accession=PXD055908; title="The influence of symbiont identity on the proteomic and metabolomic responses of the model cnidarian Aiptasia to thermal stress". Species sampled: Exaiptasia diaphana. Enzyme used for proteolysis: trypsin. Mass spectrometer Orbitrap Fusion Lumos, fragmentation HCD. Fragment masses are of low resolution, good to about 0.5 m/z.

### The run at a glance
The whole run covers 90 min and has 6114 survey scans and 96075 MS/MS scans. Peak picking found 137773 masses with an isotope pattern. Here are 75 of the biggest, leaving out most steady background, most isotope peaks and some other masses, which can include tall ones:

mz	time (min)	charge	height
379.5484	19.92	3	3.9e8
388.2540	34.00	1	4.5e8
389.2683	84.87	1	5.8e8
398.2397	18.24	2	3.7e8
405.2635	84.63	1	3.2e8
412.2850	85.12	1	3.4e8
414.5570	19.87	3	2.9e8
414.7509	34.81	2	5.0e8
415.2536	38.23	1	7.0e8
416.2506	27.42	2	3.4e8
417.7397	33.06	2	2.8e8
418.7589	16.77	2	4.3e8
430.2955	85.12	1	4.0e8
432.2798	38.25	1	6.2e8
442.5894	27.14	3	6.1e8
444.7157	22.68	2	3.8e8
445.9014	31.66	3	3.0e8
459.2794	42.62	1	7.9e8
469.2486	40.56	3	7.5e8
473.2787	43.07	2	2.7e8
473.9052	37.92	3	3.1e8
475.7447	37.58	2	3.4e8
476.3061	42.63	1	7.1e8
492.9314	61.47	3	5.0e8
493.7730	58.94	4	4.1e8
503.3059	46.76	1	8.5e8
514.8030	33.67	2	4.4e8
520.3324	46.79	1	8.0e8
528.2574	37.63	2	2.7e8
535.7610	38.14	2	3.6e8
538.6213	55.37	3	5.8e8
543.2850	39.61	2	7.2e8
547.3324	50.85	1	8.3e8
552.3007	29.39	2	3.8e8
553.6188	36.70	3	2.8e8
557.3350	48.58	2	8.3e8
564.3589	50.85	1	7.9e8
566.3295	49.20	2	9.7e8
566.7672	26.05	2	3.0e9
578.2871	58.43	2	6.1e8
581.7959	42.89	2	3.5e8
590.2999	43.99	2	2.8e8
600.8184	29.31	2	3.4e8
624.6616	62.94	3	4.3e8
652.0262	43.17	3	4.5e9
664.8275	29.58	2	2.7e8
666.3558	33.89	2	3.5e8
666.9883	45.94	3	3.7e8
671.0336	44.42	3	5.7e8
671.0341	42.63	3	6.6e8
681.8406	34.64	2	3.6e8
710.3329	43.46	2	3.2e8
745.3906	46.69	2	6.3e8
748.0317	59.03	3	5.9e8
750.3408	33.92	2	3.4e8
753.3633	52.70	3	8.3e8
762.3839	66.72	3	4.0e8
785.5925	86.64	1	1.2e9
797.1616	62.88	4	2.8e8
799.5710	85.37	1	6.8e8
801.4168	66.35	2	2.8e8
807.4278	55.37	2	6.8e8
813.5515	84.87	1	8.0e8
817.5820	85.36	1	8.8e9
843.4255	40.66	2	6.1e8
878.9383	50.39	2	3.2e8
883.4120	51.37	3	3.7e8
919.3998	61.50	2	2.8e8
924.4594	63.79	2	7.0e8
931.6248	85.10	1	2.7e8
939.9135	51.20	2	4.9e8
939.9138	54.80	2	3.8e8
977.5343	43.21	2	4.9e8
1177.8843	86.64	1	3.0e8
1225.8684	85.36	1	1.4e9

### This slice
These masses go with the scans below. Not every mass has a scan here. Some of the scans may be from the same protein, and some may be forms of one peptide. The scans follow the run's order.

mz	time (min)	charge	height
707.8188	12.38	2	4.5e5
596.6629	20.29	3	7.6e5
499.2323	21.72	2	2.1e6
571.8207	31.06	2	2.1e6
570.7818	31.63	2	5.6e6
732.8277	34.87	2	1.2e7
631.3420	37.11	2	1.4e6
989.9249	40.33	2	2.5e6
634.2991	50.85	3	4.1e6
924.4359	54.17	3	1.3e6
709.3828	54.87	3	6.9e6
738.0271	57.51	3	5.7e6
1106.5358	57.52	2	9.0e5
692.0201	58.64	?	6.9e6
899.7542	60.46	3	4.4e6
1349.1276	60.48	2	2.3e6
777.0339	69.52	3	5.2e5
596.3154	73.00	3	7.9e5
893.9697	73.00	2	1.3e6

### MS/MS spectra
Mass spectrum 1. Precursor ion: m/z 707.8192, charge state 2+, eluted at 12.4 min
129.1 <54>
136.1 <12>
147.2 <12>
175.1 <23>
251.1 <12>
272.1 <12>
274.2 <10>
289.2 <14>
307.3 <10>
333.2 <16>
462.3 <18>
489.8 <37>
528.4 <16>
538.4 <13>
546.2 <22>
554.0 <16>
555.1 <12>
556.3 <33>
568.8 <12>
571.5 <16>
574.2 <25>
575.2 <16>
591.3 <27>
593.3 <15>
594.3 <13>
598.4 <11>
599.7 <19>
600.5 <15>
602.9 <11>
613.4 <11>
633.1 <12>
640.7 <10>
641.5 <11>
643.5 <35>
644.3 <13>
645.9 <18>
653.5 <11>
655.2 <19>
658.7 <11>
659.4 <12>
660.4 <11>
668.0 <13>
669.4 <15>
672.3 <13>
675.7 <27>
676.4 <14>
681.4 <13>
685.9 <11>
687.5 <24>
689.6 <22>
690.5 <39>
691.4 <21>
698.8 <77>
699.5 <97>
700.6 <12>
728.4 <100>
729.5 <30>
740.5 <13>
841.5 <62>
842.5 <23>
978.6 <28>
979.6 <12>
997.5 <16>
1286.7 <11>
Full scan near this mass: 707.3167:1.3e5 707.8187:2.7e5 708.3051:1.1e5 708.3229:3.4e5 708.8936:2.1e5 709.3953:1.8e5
Best hit: ESGYHIHEEASR, 99%
Fragment matches: 175.1: y1 +R | 333.2: y3 +AS | 462.3: y4 +E | 591.3: y5 +E | 728.4: y6 +H | 841.5: y7 +I | 978.6: y8 +H | 489.8: y8(2+) | 571.5: y9(2+) +Y | 643.5: y11(2+) +SG | 274.2: b3 +ESG | 574.2: b5 +YH | 687.5: b6 +I | 556.3: b5-H2O | 669.4: b6-H2O | 546.2: a5 | 659.4: a6 | 698.8: prec-H2O(2+) | 136.1: Imm-Y | 729.5: y6+i | 842.5: y7+i | 979.6: y8+i

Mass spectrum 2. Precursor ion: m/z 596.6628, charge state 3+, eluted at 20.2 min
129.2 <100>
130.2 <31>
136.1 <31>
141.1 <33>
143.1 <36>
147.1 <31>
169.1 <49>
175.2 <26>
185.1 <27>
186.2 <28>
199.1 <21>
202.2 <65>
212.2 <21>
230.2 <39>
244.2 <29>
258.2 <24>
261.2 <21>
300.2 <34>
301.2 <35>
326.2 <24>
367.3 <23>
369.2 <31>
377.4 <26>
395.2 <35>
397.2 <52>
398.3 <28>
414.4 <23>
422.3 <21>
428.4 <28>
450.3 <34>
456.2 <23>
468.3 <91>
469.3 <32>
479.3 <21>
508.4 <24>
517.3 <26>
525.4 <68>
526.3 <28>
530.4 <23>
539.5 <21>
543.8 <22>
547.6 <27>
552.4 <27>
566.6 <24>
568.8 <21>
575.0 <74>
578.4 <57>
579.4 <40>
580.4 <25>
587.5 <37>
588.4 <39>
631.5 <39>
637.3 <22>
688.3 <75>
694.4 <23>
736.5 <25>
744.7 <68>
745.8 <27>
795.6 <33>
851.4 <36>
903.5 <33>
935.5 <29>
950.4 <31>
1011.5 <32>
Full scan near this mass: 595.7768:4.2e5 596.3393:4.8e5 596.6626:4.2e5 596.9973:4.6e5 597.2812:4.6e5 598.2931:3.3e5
Best hit: SNVILIHSEPNKSPPR, 99%
Fragment matches: 175.2: y1 +R | 369.2: y3 +PP | 456.2: y4 +S | 795.6: y7 +PNK | 1011.5: y9 +SE | 575.0: y10(2+) +H | 631.5: y11(2+) +I | 688.3: y12(2+) +L | 744.7: y13(2+) +I | 851.4: y15(2+) +NV | 202.2: b2 +SN | 301.2: b3 +V | 414.4: b4 +I | 185.1: b2-NH3 or y3(2+)

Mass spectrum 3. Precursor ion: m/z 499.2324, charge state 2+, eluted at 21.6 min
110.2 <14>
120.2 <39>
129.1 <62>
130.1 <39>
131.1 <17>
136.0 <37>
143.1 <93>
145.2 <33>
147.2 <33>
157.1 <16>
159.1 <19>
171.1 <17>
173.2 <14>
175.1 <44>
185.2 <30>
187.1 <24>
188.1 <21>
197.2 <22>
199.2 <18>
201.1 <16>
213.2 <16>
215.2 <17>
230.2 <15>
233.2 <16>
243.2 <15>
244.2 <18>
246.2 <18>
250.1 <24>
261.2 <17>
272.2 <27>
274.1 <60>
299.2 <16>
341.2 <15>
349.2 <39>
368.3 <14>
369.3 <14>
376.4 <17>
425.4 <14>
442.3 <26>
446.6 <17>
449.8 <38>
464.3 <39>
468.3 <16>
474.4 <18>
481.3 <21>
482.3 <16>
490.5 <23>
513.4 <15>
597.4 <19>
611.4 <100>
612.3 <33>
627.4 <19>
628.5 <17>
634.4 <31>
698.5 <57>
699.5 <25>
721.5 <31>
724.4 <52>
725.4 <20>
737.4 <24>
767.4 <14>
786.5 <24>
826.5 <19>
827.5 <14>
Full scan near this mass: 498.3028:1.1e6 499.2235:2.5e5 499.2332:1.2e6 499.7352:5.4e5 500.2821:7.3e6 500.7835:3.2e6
Best hit: SGEIFDSSR, 99%
Fragment matches: 175.1: y1 +R | 349.2: y3 +SS | 464.3: y4 +D | 611.4: y5 +F | 724.4: y6 +I | 145.2: b2 +SG | 274.1: b3 +E | 157.1: y1-H2O | 244.2: y2-H2O | 246.2: a3 | 490.5: prec-H2O(2+) | 120.2: Imm-F | 612.3: y5+i | 725.4: y6+i

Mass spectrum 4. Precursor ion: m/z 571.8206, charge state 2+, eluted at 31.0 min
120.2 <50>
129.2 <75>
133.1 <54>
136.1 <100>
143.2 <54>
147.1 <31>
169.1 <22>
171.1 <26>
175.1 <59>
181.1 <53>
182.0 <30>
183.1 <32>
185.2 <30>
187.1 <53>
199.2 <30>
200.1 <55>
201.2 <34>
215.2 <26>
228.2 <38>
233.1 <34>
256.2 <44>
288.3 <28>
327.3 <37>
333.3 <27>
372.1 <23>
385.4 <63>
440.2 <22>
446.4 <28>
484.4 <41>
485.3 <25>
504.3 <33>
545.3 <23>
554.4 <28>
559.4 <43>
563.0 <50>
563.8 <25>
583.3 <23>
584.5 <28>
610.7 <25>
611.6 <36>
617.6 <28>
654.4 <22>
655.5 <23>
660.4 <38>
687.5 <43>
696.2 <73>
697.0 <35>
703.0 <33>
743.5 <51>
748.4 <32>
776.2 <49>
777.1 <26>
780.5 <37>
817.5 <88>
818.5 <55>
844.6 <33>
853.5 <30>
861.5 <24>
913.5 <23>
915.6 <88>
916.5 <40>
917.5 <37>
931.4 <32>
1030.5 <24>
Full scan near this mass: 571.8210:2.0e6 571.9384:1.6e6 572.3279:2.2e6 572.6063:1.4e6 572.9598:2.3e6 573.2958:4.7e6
Best hit: QVATC[+57.0215]VVPIR, 99%
Fragment matches: 175.1: y1 +R | 288.3: y2 +I | 385.4: y3 +P | 484.4: y4 +V | 583.3: y5 +V | 743.5: y6 +C[+57.0215] | 844.6: y7 +T | 915.6: y8 +A | 228.2: b2 +QV | 200.1: a2 | 372.1: y6(2+) or a4 | 563.0: prec-H2O(2+) | 916.5: y8+i

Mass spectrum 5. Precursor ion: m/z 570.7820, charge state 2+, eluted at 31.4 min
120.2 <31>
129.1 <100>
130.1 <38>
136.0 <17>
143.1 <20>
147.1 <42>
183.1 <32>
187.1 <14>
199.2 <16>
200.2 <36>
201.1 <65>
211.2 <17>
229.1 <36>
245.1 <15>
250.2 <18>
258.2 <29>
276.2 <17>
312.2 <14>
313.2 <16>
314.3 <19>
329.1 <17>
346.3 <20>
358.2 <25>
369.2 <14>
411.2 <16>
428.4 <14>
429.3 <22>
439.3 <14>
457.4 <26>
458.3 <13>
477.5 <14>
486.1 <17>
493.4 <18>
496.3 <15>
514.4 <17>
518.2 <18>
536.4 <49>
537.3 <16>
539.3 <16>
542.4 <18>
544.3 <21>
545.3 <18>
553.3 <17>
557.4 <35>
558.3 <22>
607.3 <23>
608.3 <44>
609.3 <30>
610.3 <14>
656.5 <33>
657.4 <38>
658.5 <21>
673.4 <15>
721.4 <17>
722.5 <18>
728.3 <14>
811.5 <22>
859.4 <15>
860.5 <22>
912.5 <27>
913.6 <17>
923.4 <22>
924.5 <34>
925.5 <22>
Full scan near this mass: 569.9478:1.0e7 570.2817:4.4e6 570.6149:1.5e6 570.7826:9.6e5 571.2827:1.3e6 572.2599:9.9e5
Best hit: EVTGFAPYEK, 99%
Fragment matches: 147.1: y1 +K | 276.2: y2 +E | 439.3: y3 +Y | 536.4: y4 +P | 607.3: y5 +A | 811.5: y7 +GF | 912.5: y8 +T | 229.1: b2 +EV | 129.1: y1-H2O | 258.2: y2-H2O | 211.2: b2-H2O | 312.2: b3-H2O | 369.2: b4-H2O | 201.1: a2 | 120.2: Imm-F | 136.0: Imm-Y | 537.3: y4+i | 913.6: y8+i

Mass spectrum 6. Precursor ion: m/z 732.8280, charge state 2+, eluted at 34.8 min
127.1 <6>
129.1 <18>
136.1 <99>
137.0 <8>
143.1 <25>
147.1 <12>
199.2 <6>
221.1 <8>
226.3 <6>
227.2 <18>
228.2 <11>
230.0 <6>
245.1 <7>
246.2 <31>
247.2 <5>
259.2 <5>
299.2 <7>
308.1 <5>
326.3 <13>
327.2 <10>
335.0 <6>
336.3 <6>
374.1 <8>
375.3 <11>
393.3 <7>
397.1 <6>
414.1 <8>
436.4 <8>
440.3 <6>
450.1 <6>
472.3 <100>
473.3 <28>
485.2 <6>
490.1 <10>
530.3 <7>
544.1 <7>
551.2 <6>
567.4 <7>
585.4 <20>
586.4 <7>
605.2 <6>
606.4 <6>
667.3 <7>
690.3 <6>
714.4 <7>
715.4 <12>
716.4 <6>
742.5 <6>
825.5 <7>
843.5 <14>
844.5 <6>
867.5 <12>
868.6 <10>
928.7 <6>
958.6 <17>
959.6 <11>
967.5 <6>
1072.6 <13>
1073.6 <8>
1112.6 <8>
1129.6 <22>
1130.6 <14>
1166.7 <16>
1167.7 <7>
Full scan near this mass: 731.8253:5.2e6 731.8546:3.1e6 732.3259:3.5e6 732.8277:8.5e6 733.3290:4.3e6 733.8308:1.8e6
Best hit: GDYGNDEELPEVK, 99%
Fragment matches: 147.1: y1 +K | 246.2: y2 +V | 375.3: y3 +E | 472.3: y4 +P | 585.4: y5 +L | 714.4: y6 +E | 843.5: y7 +E | 958.6: y8 +D | 1072.6: y9 +N | 1129.6: y10 +G | 336.3: b3 +GDY | 393.3: b4 +G | 129.1: y1-H2O | 567.4: y5-H2O | 825.5: y7-H2O | 1112.6: y10-NH3 | 605.2: b6-NH3 | 308.1: a3 | 136.1: Imm-Y | 473.3: y4+i | 586.4: y5+i | 844.5: y7+i | 959.6: y8+i | 1073.6: y9+i | 1130.6: y10+i

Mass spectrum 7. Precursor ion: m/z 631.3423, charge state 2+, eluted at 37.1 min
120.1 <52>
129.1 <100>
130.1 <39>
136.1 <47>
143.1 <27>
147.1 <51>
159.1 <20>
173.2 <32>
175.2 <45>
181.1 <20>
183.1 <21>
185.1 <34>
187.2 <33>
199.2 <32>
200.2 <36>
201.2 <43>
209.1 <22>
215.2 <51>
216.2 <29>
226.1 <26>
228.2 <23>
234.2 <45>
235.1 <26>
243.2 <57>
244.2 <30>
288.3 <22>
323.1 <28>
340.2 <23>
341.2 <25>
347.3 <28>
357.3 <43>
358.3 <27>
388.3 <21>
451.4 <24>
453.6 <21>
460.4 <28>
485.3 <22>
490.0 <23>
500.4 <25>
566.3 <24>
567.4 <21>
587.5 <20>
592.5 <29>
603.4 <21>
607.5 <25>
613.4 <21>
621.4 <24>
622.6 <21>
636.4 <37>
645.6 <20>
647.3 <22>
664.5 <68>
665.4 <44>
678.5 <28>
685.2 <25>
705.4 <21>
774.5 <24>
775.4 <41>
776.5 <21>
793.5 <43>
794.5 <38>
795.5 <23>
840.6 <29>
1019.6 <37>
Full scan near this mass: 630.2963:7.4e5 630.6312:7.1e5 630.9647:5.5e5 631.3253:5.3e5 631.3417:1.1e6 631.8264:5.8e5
Best hit: LENIQPVSSFK, 98%
Fragment matches: 147.1: y1 +K | 567.4: y5 | 664.5: y6 +P | 453.6: y8(2+) +IQ | 1019.6: y9 +N | 243.2: b2 +LE | 357.3: b3 +N | 129.1: y1-H2O | 774.5: y7-H2O | 340.2: b3-NH3 | 215.2: a2 | 120.1: Imm-F

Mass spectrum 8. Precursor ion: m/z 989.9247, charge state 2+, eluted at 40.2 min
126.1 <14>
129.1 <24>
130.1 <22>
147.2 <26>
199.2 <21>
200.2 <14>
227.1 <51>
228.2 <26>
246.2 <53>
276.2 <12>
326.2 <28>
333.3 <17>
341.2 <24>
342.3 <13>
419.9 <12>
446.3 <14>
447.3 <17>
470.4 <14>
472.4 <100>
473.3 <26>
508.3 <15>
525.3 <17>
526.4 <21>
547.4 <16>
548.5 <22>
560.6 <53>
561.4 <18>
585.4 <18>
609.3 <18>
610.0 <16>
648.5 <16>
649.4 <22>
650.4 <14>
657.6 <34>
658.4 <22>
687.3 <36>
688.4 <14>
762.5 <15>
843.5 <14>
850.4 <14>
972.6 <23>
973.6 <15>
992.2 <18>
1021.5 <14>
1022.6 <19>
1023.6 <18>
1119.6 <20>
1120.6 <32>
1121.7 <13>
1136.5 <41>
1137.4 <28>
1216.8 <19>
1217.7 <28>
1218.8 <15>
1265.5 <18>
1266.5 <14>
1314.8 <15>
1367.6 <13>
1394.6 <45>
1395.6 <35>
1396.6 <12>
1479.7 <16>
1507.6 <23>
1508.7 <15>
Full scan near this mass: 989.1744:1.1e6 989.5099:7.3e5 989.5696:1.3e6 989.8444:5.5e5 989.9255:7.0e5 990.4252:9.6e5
Against scan 6, this peptide measures about 514.19 Da heavier. Recurring here: that scan's y1, y2, y4, y5 and y7. Moved by the same mass: scan 6's b3 to 850.4 (b8 here).
Best hit: C[+39.9949]GASRGDYGNDEELPEVK, 65%
Fragment matches: 147.2: y1 +K | 246.2: y2 +V | 472.4: y4 +PE | 585.4: y5 +L | 843.5: y7 +EE | 687.3: b7 | 850.4: b8 +Y | 1021.5: b10 +GN | 1136.5: b11 +D | 1265.5: b12 +E | 1394.6: b13 +E | 1507.6: b14 +L | 129.1: y1-H2O | 341.2: b4-H2O | 1479.7: a14 | 473.3: y4+i | 688.4: b7+i | 1137.4: b11+i | 1266.5: b12+i | 1395.6: b13+i | 1508.7: b14+i

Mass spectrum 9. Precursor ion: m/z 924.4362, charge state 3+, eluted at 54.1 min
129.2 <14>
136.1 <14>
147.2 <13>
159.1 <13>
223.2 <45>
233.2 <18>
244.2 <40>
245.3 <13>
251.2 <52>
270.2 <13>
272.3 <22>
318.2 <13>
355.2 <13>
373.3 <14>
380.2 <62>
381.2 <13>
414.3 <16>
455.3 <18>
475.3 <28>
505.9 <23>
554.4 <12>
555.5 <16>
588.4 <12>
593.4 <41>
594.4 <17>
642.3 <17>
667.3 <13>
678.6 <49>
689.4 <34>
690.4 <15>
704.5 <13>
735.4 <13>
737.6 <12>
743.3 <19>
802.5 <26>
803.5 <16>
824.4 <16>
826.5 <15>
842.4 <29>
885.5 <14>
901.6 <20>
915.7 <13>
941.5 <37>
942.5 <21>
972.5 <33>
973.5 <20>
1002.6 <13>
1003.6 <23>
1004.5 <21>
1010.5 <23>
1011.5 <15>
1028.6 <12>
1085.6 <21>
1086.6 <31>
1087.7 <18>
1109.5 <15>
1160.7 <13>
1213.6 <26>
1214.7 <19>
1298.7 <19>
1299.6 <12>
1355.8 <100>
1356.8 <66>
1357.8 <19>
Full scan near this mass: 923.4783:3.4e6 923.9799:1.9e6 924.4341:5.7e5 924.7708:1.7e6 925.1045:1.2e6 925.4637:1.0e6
Best hit: C[+57.0215]SAH[+57.0215]ETVVSVGNPYGAISYEPSYVK, 55%; C[+57.0215]SAHE[+57.0215]TVVSVGNPYGAISYEPSYVK, 10%
Fragment matches, taking the likeliest candidate: 147.2: y1 +K | 593.4: y5 | 885.5: y7 +YE | 972.5: y8 +S | 1085.6: y9 +I | 1213.6: y11 +GA | 737.6: y13(2+) +PY | 642.3: b5 | 743.3: b6 +T | 842.4: b7 +V | 941.5: b8 +V | 1028.6: b9 +S | 1298.7: b12 +VGN | 129.2: y1-H2O | 824.4: b7-H2O | 1010.5: b9-H2O | 1109.5: b10-H2O | 136.1: Imm-Y | 594.4: y5+i | 942.5: b8+i | 973.5: y8+i | 1011.5: b9-H2O+i | 1214.7: y11+i | 1299.6: b12+i

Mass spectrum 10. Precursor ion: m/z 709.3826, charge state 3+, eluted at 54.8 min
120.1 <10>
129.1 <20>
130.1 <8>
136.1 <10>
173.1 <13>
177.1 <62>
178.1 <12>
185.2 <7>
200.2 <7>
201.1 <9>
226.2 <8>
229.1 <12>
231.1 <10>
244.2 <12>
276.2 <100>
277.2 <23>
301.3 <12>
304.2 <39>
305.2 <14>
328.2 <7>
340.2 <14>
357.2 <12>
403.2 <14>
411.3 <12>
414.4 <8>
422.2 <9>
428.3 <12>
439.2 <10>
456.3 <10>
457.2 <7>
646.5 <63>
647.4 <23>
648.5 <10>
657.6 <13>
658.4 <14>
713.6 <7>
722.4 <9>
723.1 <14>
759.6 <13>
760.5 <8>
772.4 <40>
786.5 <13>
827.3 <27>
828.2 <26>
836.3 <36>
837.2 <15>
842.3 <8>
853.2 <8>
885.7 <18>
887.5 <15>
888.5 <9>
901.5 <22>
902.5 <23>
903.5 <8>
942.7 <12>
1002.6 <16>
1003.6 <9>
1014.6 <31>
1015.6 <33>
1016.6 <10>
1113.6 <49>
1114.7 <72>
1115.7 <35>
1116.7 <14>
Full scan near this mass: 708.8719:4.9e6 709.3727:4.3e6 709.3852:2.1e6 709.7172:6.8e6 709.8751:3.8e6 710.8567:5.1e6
Best hit: GANNVQVEAQLDKIPVFQR, 99%
Fragment matches: 646.5: y5 | 759.6: y6 +I | 887.5: y7 +K | 1002.6: y8 +D | 722.4: y12(2+) | 772.4: y13(2+) +V | 836.3: y14(2+) +Q | 885.7: y15(2+) +V | 942.7: y16(2+) +N | 129.1: b2 +GA | 357.2: b4 +NN | 456.3: b5 +V | 713.6: y12-H2O(2+) | 340.2: b4-NH3 | 428.3: a5 | 439.2: b5-NH3 or y11(3+) | 120.1: Imm-F | 647.4: y5+i | 760.5: y6+i | 888.5: y7+i | 1003.6: y8+i

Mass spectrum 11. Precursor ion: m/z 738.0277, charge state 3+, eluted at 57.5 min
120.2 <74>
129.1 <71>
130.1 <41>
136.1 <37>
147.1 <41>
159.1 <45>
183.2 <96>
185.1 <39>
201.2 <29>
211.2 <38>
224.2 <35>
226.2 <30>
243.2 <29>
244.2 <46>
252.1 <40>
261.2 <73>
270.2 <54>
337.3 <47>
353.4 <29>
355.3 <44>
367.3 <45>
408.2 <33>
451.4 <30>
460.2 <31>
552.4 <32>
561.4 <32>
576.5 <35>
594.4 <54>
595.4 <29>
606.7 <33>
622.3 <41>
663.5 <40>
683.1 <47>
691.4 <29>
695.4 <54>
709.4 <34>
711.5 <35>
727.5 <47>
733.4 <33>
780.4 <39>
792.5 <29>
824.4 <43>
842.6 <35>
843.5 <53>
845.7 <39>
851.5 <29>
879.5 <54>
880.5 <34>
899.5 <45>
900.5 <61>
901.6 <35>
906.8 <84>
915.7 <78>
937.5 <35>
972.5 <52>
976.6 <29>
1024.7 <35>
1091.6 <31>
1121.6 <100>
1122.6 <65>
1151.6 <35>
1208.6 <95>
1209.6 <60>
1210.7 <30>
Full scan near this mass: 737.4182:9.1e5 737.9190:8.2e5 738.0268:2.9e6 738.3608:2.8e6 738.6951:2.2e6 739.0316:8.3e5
Best hit: DGPIEQQHVSPSLETWFNK, 99%
Fragment matches: 147.1: y1 +K | 261.2: y2 +N | 408.2: y3 +F | 594.4: y4 +W | 695.4: y5 +T | 824.4: y6 +E | 937.5: y7 +L | 1121.6: y9 +PS | 561.4: y9(2+) | 1208.6: y10 +S | 915.7: y15(2+) | 270.2: b3 +DGP | 1091.6: b10 | 976.6: b17(2+) | 129.1: y1-H2O | 243.2: y2-H2O | 252.1: b3-H2O | 622.3: b6-H2O | 1024.7: y8 or b18-H2O(2+) | 120.2: Imm-F | 159.1: Imm-W | 1122.6: y9+i | 1209.6: y10+i

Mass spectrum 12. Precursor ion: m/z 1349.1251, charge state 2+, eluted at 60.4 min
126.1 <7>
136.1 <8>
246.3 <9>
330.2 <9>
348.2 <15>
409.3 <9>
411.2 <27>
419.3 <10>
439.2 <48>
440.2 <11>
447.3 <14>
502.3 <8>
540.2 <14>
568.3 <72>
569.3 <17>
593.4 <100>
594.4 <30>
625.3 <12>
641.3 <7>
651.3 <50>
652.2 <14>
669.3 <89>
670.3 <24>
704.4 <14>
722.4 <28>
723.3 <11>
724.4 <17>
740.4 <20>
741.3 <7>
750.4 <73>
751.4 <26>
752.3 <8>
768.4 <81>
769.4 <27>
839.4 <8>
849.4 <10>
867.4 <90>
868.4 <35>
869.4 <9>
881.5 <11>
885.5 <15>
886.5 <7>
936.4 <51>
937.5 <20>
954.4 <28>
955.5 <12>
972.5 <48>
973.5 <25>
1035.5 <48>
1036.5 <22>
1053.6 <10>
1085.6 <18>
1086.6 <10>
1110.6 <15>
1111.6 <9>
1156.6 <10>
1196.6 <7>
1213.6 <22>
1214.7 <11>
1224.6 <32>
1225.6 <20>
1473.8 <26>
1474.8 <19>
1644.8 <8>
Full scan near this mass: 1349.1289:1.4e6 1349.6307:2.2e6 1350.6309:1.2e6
Best hit: C[+39.9949]SAHETVVSVGNPYGAISYEPSYVK, 70%
Fragment matches: 246.3: y2 +VK | 409.3: y3 +Y | 593.4: y5 +PS | 722.4: y6 +E | 885.5: y7 +Y | 972.5: y8 +S | 1085.6: y9 +I | 1156.6: y10 +A | 1213.6: y11 +G | 1473.8: y13 +PY | 1644.8: y15 +GN | 439.2: b4 | 568.3: b5 +E | 669.3: b6 +T | 768.4: b7 +V | 867.4: b8 +V | 954.4: b9 +S | 1053.6: b10 +V | 1110.6: b11 +G | 1224.6: b12 +N | 704.4: y6-H2O | 651.3: b6-H2O | 750.4: b7-H2O | 849.4: b8-H2O | 936.4: b9-H2O | 1035.5: b10-H2O | 411.2: a4 | 540.2: a5 | 641.3: a6 | 740.4: a7 | 839.4: a8 | 136.1: Imm-Y | 440.2: b4+i | 569.3: b5+i | 594.4: y5+i | 652.2: b6-H2O+i | 670.3: b6+i | 723.3: y6+i | 751.4: b7-H2O+i | 769.4: b7+i | 868.4: b8+i | 886.5: y7+i | 937.5: b9-H2O+i | 973.5: y8+i | 1036.5: b10-H2O+i | 1086.6: y9+i | 1111.6: b11+i | 1214.7: y11+i | 1225.6: b12+i | 1474.8: y13+i

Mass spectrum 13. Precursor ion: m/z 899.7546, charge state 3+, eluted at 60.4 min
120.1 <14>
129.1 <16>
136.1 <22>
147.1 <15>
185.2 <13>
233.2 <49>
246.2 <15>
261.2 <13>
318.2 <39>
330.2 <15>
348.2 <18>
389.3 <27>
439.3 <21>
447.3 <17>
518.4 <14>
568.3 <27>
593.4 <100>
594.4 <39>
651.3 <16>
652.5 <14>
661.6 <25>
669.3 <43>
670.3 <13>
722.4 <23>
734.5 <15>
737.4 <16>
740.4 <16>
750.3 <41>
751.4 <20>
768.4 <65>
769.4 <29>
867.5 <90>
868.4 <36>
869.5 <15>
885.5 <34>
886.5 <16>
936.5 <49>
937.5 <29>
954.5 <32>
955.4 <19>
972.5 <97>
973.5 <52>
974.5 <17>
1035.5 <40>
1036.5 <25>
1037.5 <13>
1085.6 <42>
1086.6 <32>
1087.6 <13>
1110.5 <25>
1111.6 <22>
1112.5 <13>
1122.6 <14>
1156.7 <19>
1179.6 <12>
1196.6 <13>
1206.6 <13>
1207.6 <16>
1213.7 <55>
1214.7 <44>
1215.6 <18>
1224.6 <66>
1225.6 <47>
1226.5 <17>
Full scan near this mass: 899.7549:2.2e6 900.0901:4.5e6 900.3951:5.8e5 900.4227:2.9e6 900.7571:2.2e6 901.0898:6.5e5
Best hit: C[+39.9949]SAHETVVSVGNPYGAISYEPSYVK, 70%
Fragment matches: 147.1: y1 +K | 246.2: y2 +V | 593.4: y5 +PSY | 722.4: y6 +E | 885.5: y7 +Y | 972.5: y8 +S | 1085.6: y9 +I | 1156.7: y10 +A | 1213.7: y11 +G | 737.4: y13(2+) +PY | 439.3: b4 | 568.3: b5 +E | 669.3: b6 +T | 768.4: b7 +V | 867.5: b8 +V | 954.5: b9 +S | 1110.5: b11 +VG | 1224.6: b12 +N | 661.6: b13(2+) +P | 129.1: y1-H2O | 651.3: b6-H2O | 750.3: b7-H2O | 936.5: b9-H2O | 1035.5: b10-H2O | 1206.6: b12-H2O | 1207.6: b12-NH3 | 740.4: a7 | 136.1: Imm-Y | 594.4: y5+i | 670.3: b6+i | 751.4: b7-H2O+i | 769.4: b7+i | 868.4: b8+i | 886.5: y7+i | 937.5: b9-H2O+i | 955.4: b9+i | 973.5: y8+i | 1036.5: b10-H2O+i | 1086.6: y9+i | 1111.6: b11+i | 1214.7: y11+i | 1225.6: b12+i

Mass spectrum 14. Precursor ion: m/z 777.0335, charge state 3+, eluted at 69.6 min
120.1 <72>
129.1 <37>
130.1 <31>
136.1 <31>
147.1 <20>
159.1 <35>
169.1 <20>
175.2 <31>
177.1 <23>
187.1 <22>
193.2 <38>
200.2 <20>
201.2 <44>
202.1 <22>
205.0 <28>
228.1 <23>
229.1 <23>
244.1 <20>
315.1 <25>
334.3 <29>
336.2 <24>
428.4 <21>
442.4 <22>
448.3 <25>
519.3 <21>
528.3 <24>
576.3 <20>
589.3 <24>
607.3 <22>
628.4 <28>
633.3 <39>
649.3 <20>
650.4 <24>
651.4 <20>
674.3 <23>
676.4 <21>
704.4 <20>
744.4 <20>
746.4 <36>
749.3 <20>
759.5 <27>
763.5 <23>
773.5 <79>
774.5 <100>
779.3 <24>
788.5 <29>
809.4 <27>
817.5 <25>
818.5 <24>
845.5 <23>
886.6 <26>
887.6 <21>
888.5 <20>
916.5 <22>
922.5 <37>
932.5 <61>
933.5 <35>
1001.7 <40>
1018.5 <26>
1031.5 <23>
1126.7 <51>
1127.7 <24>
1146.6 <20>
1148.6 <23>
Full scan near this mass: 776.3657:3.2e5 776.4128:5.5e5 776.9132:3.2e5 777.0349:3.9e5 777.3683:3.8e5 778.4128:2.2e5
Best hit: EHNIISDLC[+57.0215]TDVDALNAC[+57.0215]LR, 99%
Fragment matches: 175.2: y1 +R | 448.3: y3 +C[+57.0215]L | 519.3: y4 +A | 633.3: y5 +N | 746.4: y6 +L | 817.5: y7 +A | 932.5: y8 +D | 1031.5: y9 +V | 1146.6: y10 +D | 704.4: y12(2+) +C[+57.0215]T | 607.3: b5 | 809.4: b7 +SD | 922.5: b8 +L | 589.3: b5-H2O | 676.4: b6-H2O | 933.5: y8+i

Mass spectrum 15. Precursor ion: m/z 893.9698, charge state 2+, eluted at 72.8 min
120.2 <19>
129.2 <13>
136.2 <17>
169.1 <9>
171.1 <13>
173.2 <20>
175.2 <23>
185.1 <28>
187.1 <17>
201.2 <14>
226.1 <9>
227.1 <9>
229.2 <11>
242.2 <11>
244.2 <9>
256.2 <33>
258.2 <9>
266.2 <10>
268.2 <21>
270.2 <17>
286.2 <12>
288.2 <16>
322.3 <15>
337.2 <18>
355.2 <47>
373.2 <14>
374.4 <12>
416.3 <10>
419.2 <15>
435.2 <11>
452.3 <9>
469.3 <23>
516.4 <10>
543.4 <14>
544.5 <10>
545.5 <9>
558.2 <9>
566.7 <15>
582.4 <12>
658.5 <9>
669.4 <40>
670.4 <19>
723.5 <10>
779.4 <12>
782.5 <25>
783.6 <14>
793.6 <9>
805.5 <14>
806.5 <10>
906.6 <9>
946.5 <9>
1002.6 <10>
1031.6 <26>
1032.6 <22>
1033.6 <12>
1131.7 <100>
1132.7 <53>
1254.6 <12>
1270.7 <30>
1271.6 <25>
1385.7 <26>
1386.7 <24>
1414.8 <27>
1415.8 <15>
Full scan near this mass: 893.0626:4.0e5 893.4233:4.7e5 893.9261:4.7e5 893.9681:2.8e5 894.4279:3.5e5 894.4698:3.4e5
Best hit: [+42.0106]-AATSPSVPQLFTELQR, 99%
Fragment matches: 175.2: y1 +R | 416.3: y3 +LQ | 793.6: y6 +FTE | 906.6: y7 +L | 1131.7: y9 +PQ | 566.7: y9(2+) | 1414.8: y12 +PSV | 185.1: b2 +[+42.0106]-AA | 286.2: b3 +T | 373.2: b4 +S | 268.2: b3-H2O | 355.2: b4-H2O | 452.3: b5-H2O | 258.2: a3 | 120.2: Imm-F | 1132.7: y9+i | 1415.8: y12+i

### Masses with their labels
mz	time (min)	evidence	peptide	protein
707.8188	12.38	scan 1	ESGYHIHEEASR	Neutral alpha-glucosidase AB (A0A913XP67)
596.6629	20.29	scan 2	SNVILIHSEPNKSPPR	Protein DD3-3 (A0A913YQN0)
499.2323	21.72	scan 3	SGEIFDSSR	Uncharacterized protein (A0A913XFM2)
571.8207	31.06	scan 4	QVATC[+57.0215]VVPIR	Uncharacterized protein (A0A913XFM2)
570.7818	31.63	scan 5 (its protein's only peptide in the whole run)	EVTGFAPYEK	60S ribosomal protein L36 (A0A913Y479) (rests on one peptide)
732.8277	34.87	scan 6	GDYGNDEELPEVK	Uncharacterized protein (A0A913XFM2)
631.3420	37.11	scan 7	LENIQPVSSFK	L-serine ammonia-lyase (A0A913WYL0)
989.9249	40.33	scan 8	C[+39.9949]GASRGDYGNDEELPEVK (uncertain)	Uncharacterized protein (A0A913XFM2), if the peptide is right
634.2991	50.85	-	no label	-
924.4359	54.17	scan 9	C[+57.0215]SAH[+57.0215]ETVVSVGNPYGAISYEPSYVK (uncertain)	Uncharacterized protein (A0A913XFM2), if the peptide is right
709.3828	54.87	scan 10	GANNVQVEAQLDKIPVFQR	Neutral alpha-glucosidase AB (A0A913XP67)
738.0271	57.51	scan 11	DGPIEQQHVSPSLETWFNK	Uncharacterized protein (A0A913XFM2)
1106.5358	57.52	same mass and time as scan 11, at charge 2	DGPIEQQHVSPSLETWFNK	Uncharacterized protein (A0A913XFM2)
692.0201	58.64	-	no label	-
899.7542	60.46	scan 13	C[+39.9949]SAHETVVSVGNPYGAISYEPSYVK (uncertain)	Uncharacterized protein (A0A913XFM2), if the peptide is right
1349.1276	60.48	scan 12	C[+39.9949]SAHETVVSVGNPYGAISYEPSYVK (uncertain)	Uncharacterized protein (A0A913XFM2), if the peptide is right
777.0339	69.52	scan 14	EHNIISDLC[+57.0215]TDVDALNAC[+57.0215]LR	L-serine ammonia-lyase (A0A913WYL0)
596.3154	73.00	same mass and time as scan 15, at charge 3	[+42.0106]-AATSPSVPQLFTELQR	Signal recognition particle subunit SRP72 (A0A913WPY1)
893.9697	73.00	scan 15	[+42.0106]-AATSPSVPQLFTELQR	Signal recognition particle subunit SRP72 (A0A913WPY1)

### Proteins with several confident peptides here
- Scans 1 and 10: 2 peptides of Neutral alpha-glucosidase AB (A0A913XP67). These scans cover residues 330-341 and 567-585 of its 808 residues.
- Scans 3, 4, 6 and 11: 4 peptides of Uncharacterized protein (A0A913XFM2). These scans cover residues 34-52, 73-85, 146-155 and 173-181 of its 189 residues. Scans 8, 9, 12 and 13 may belong here too.
- Scans 7 and 14: 2 peptides of L-serine ammonia-lyase (A0A913WYL0). These scans cover residues 28-38 and 235-254 of its 320 residues.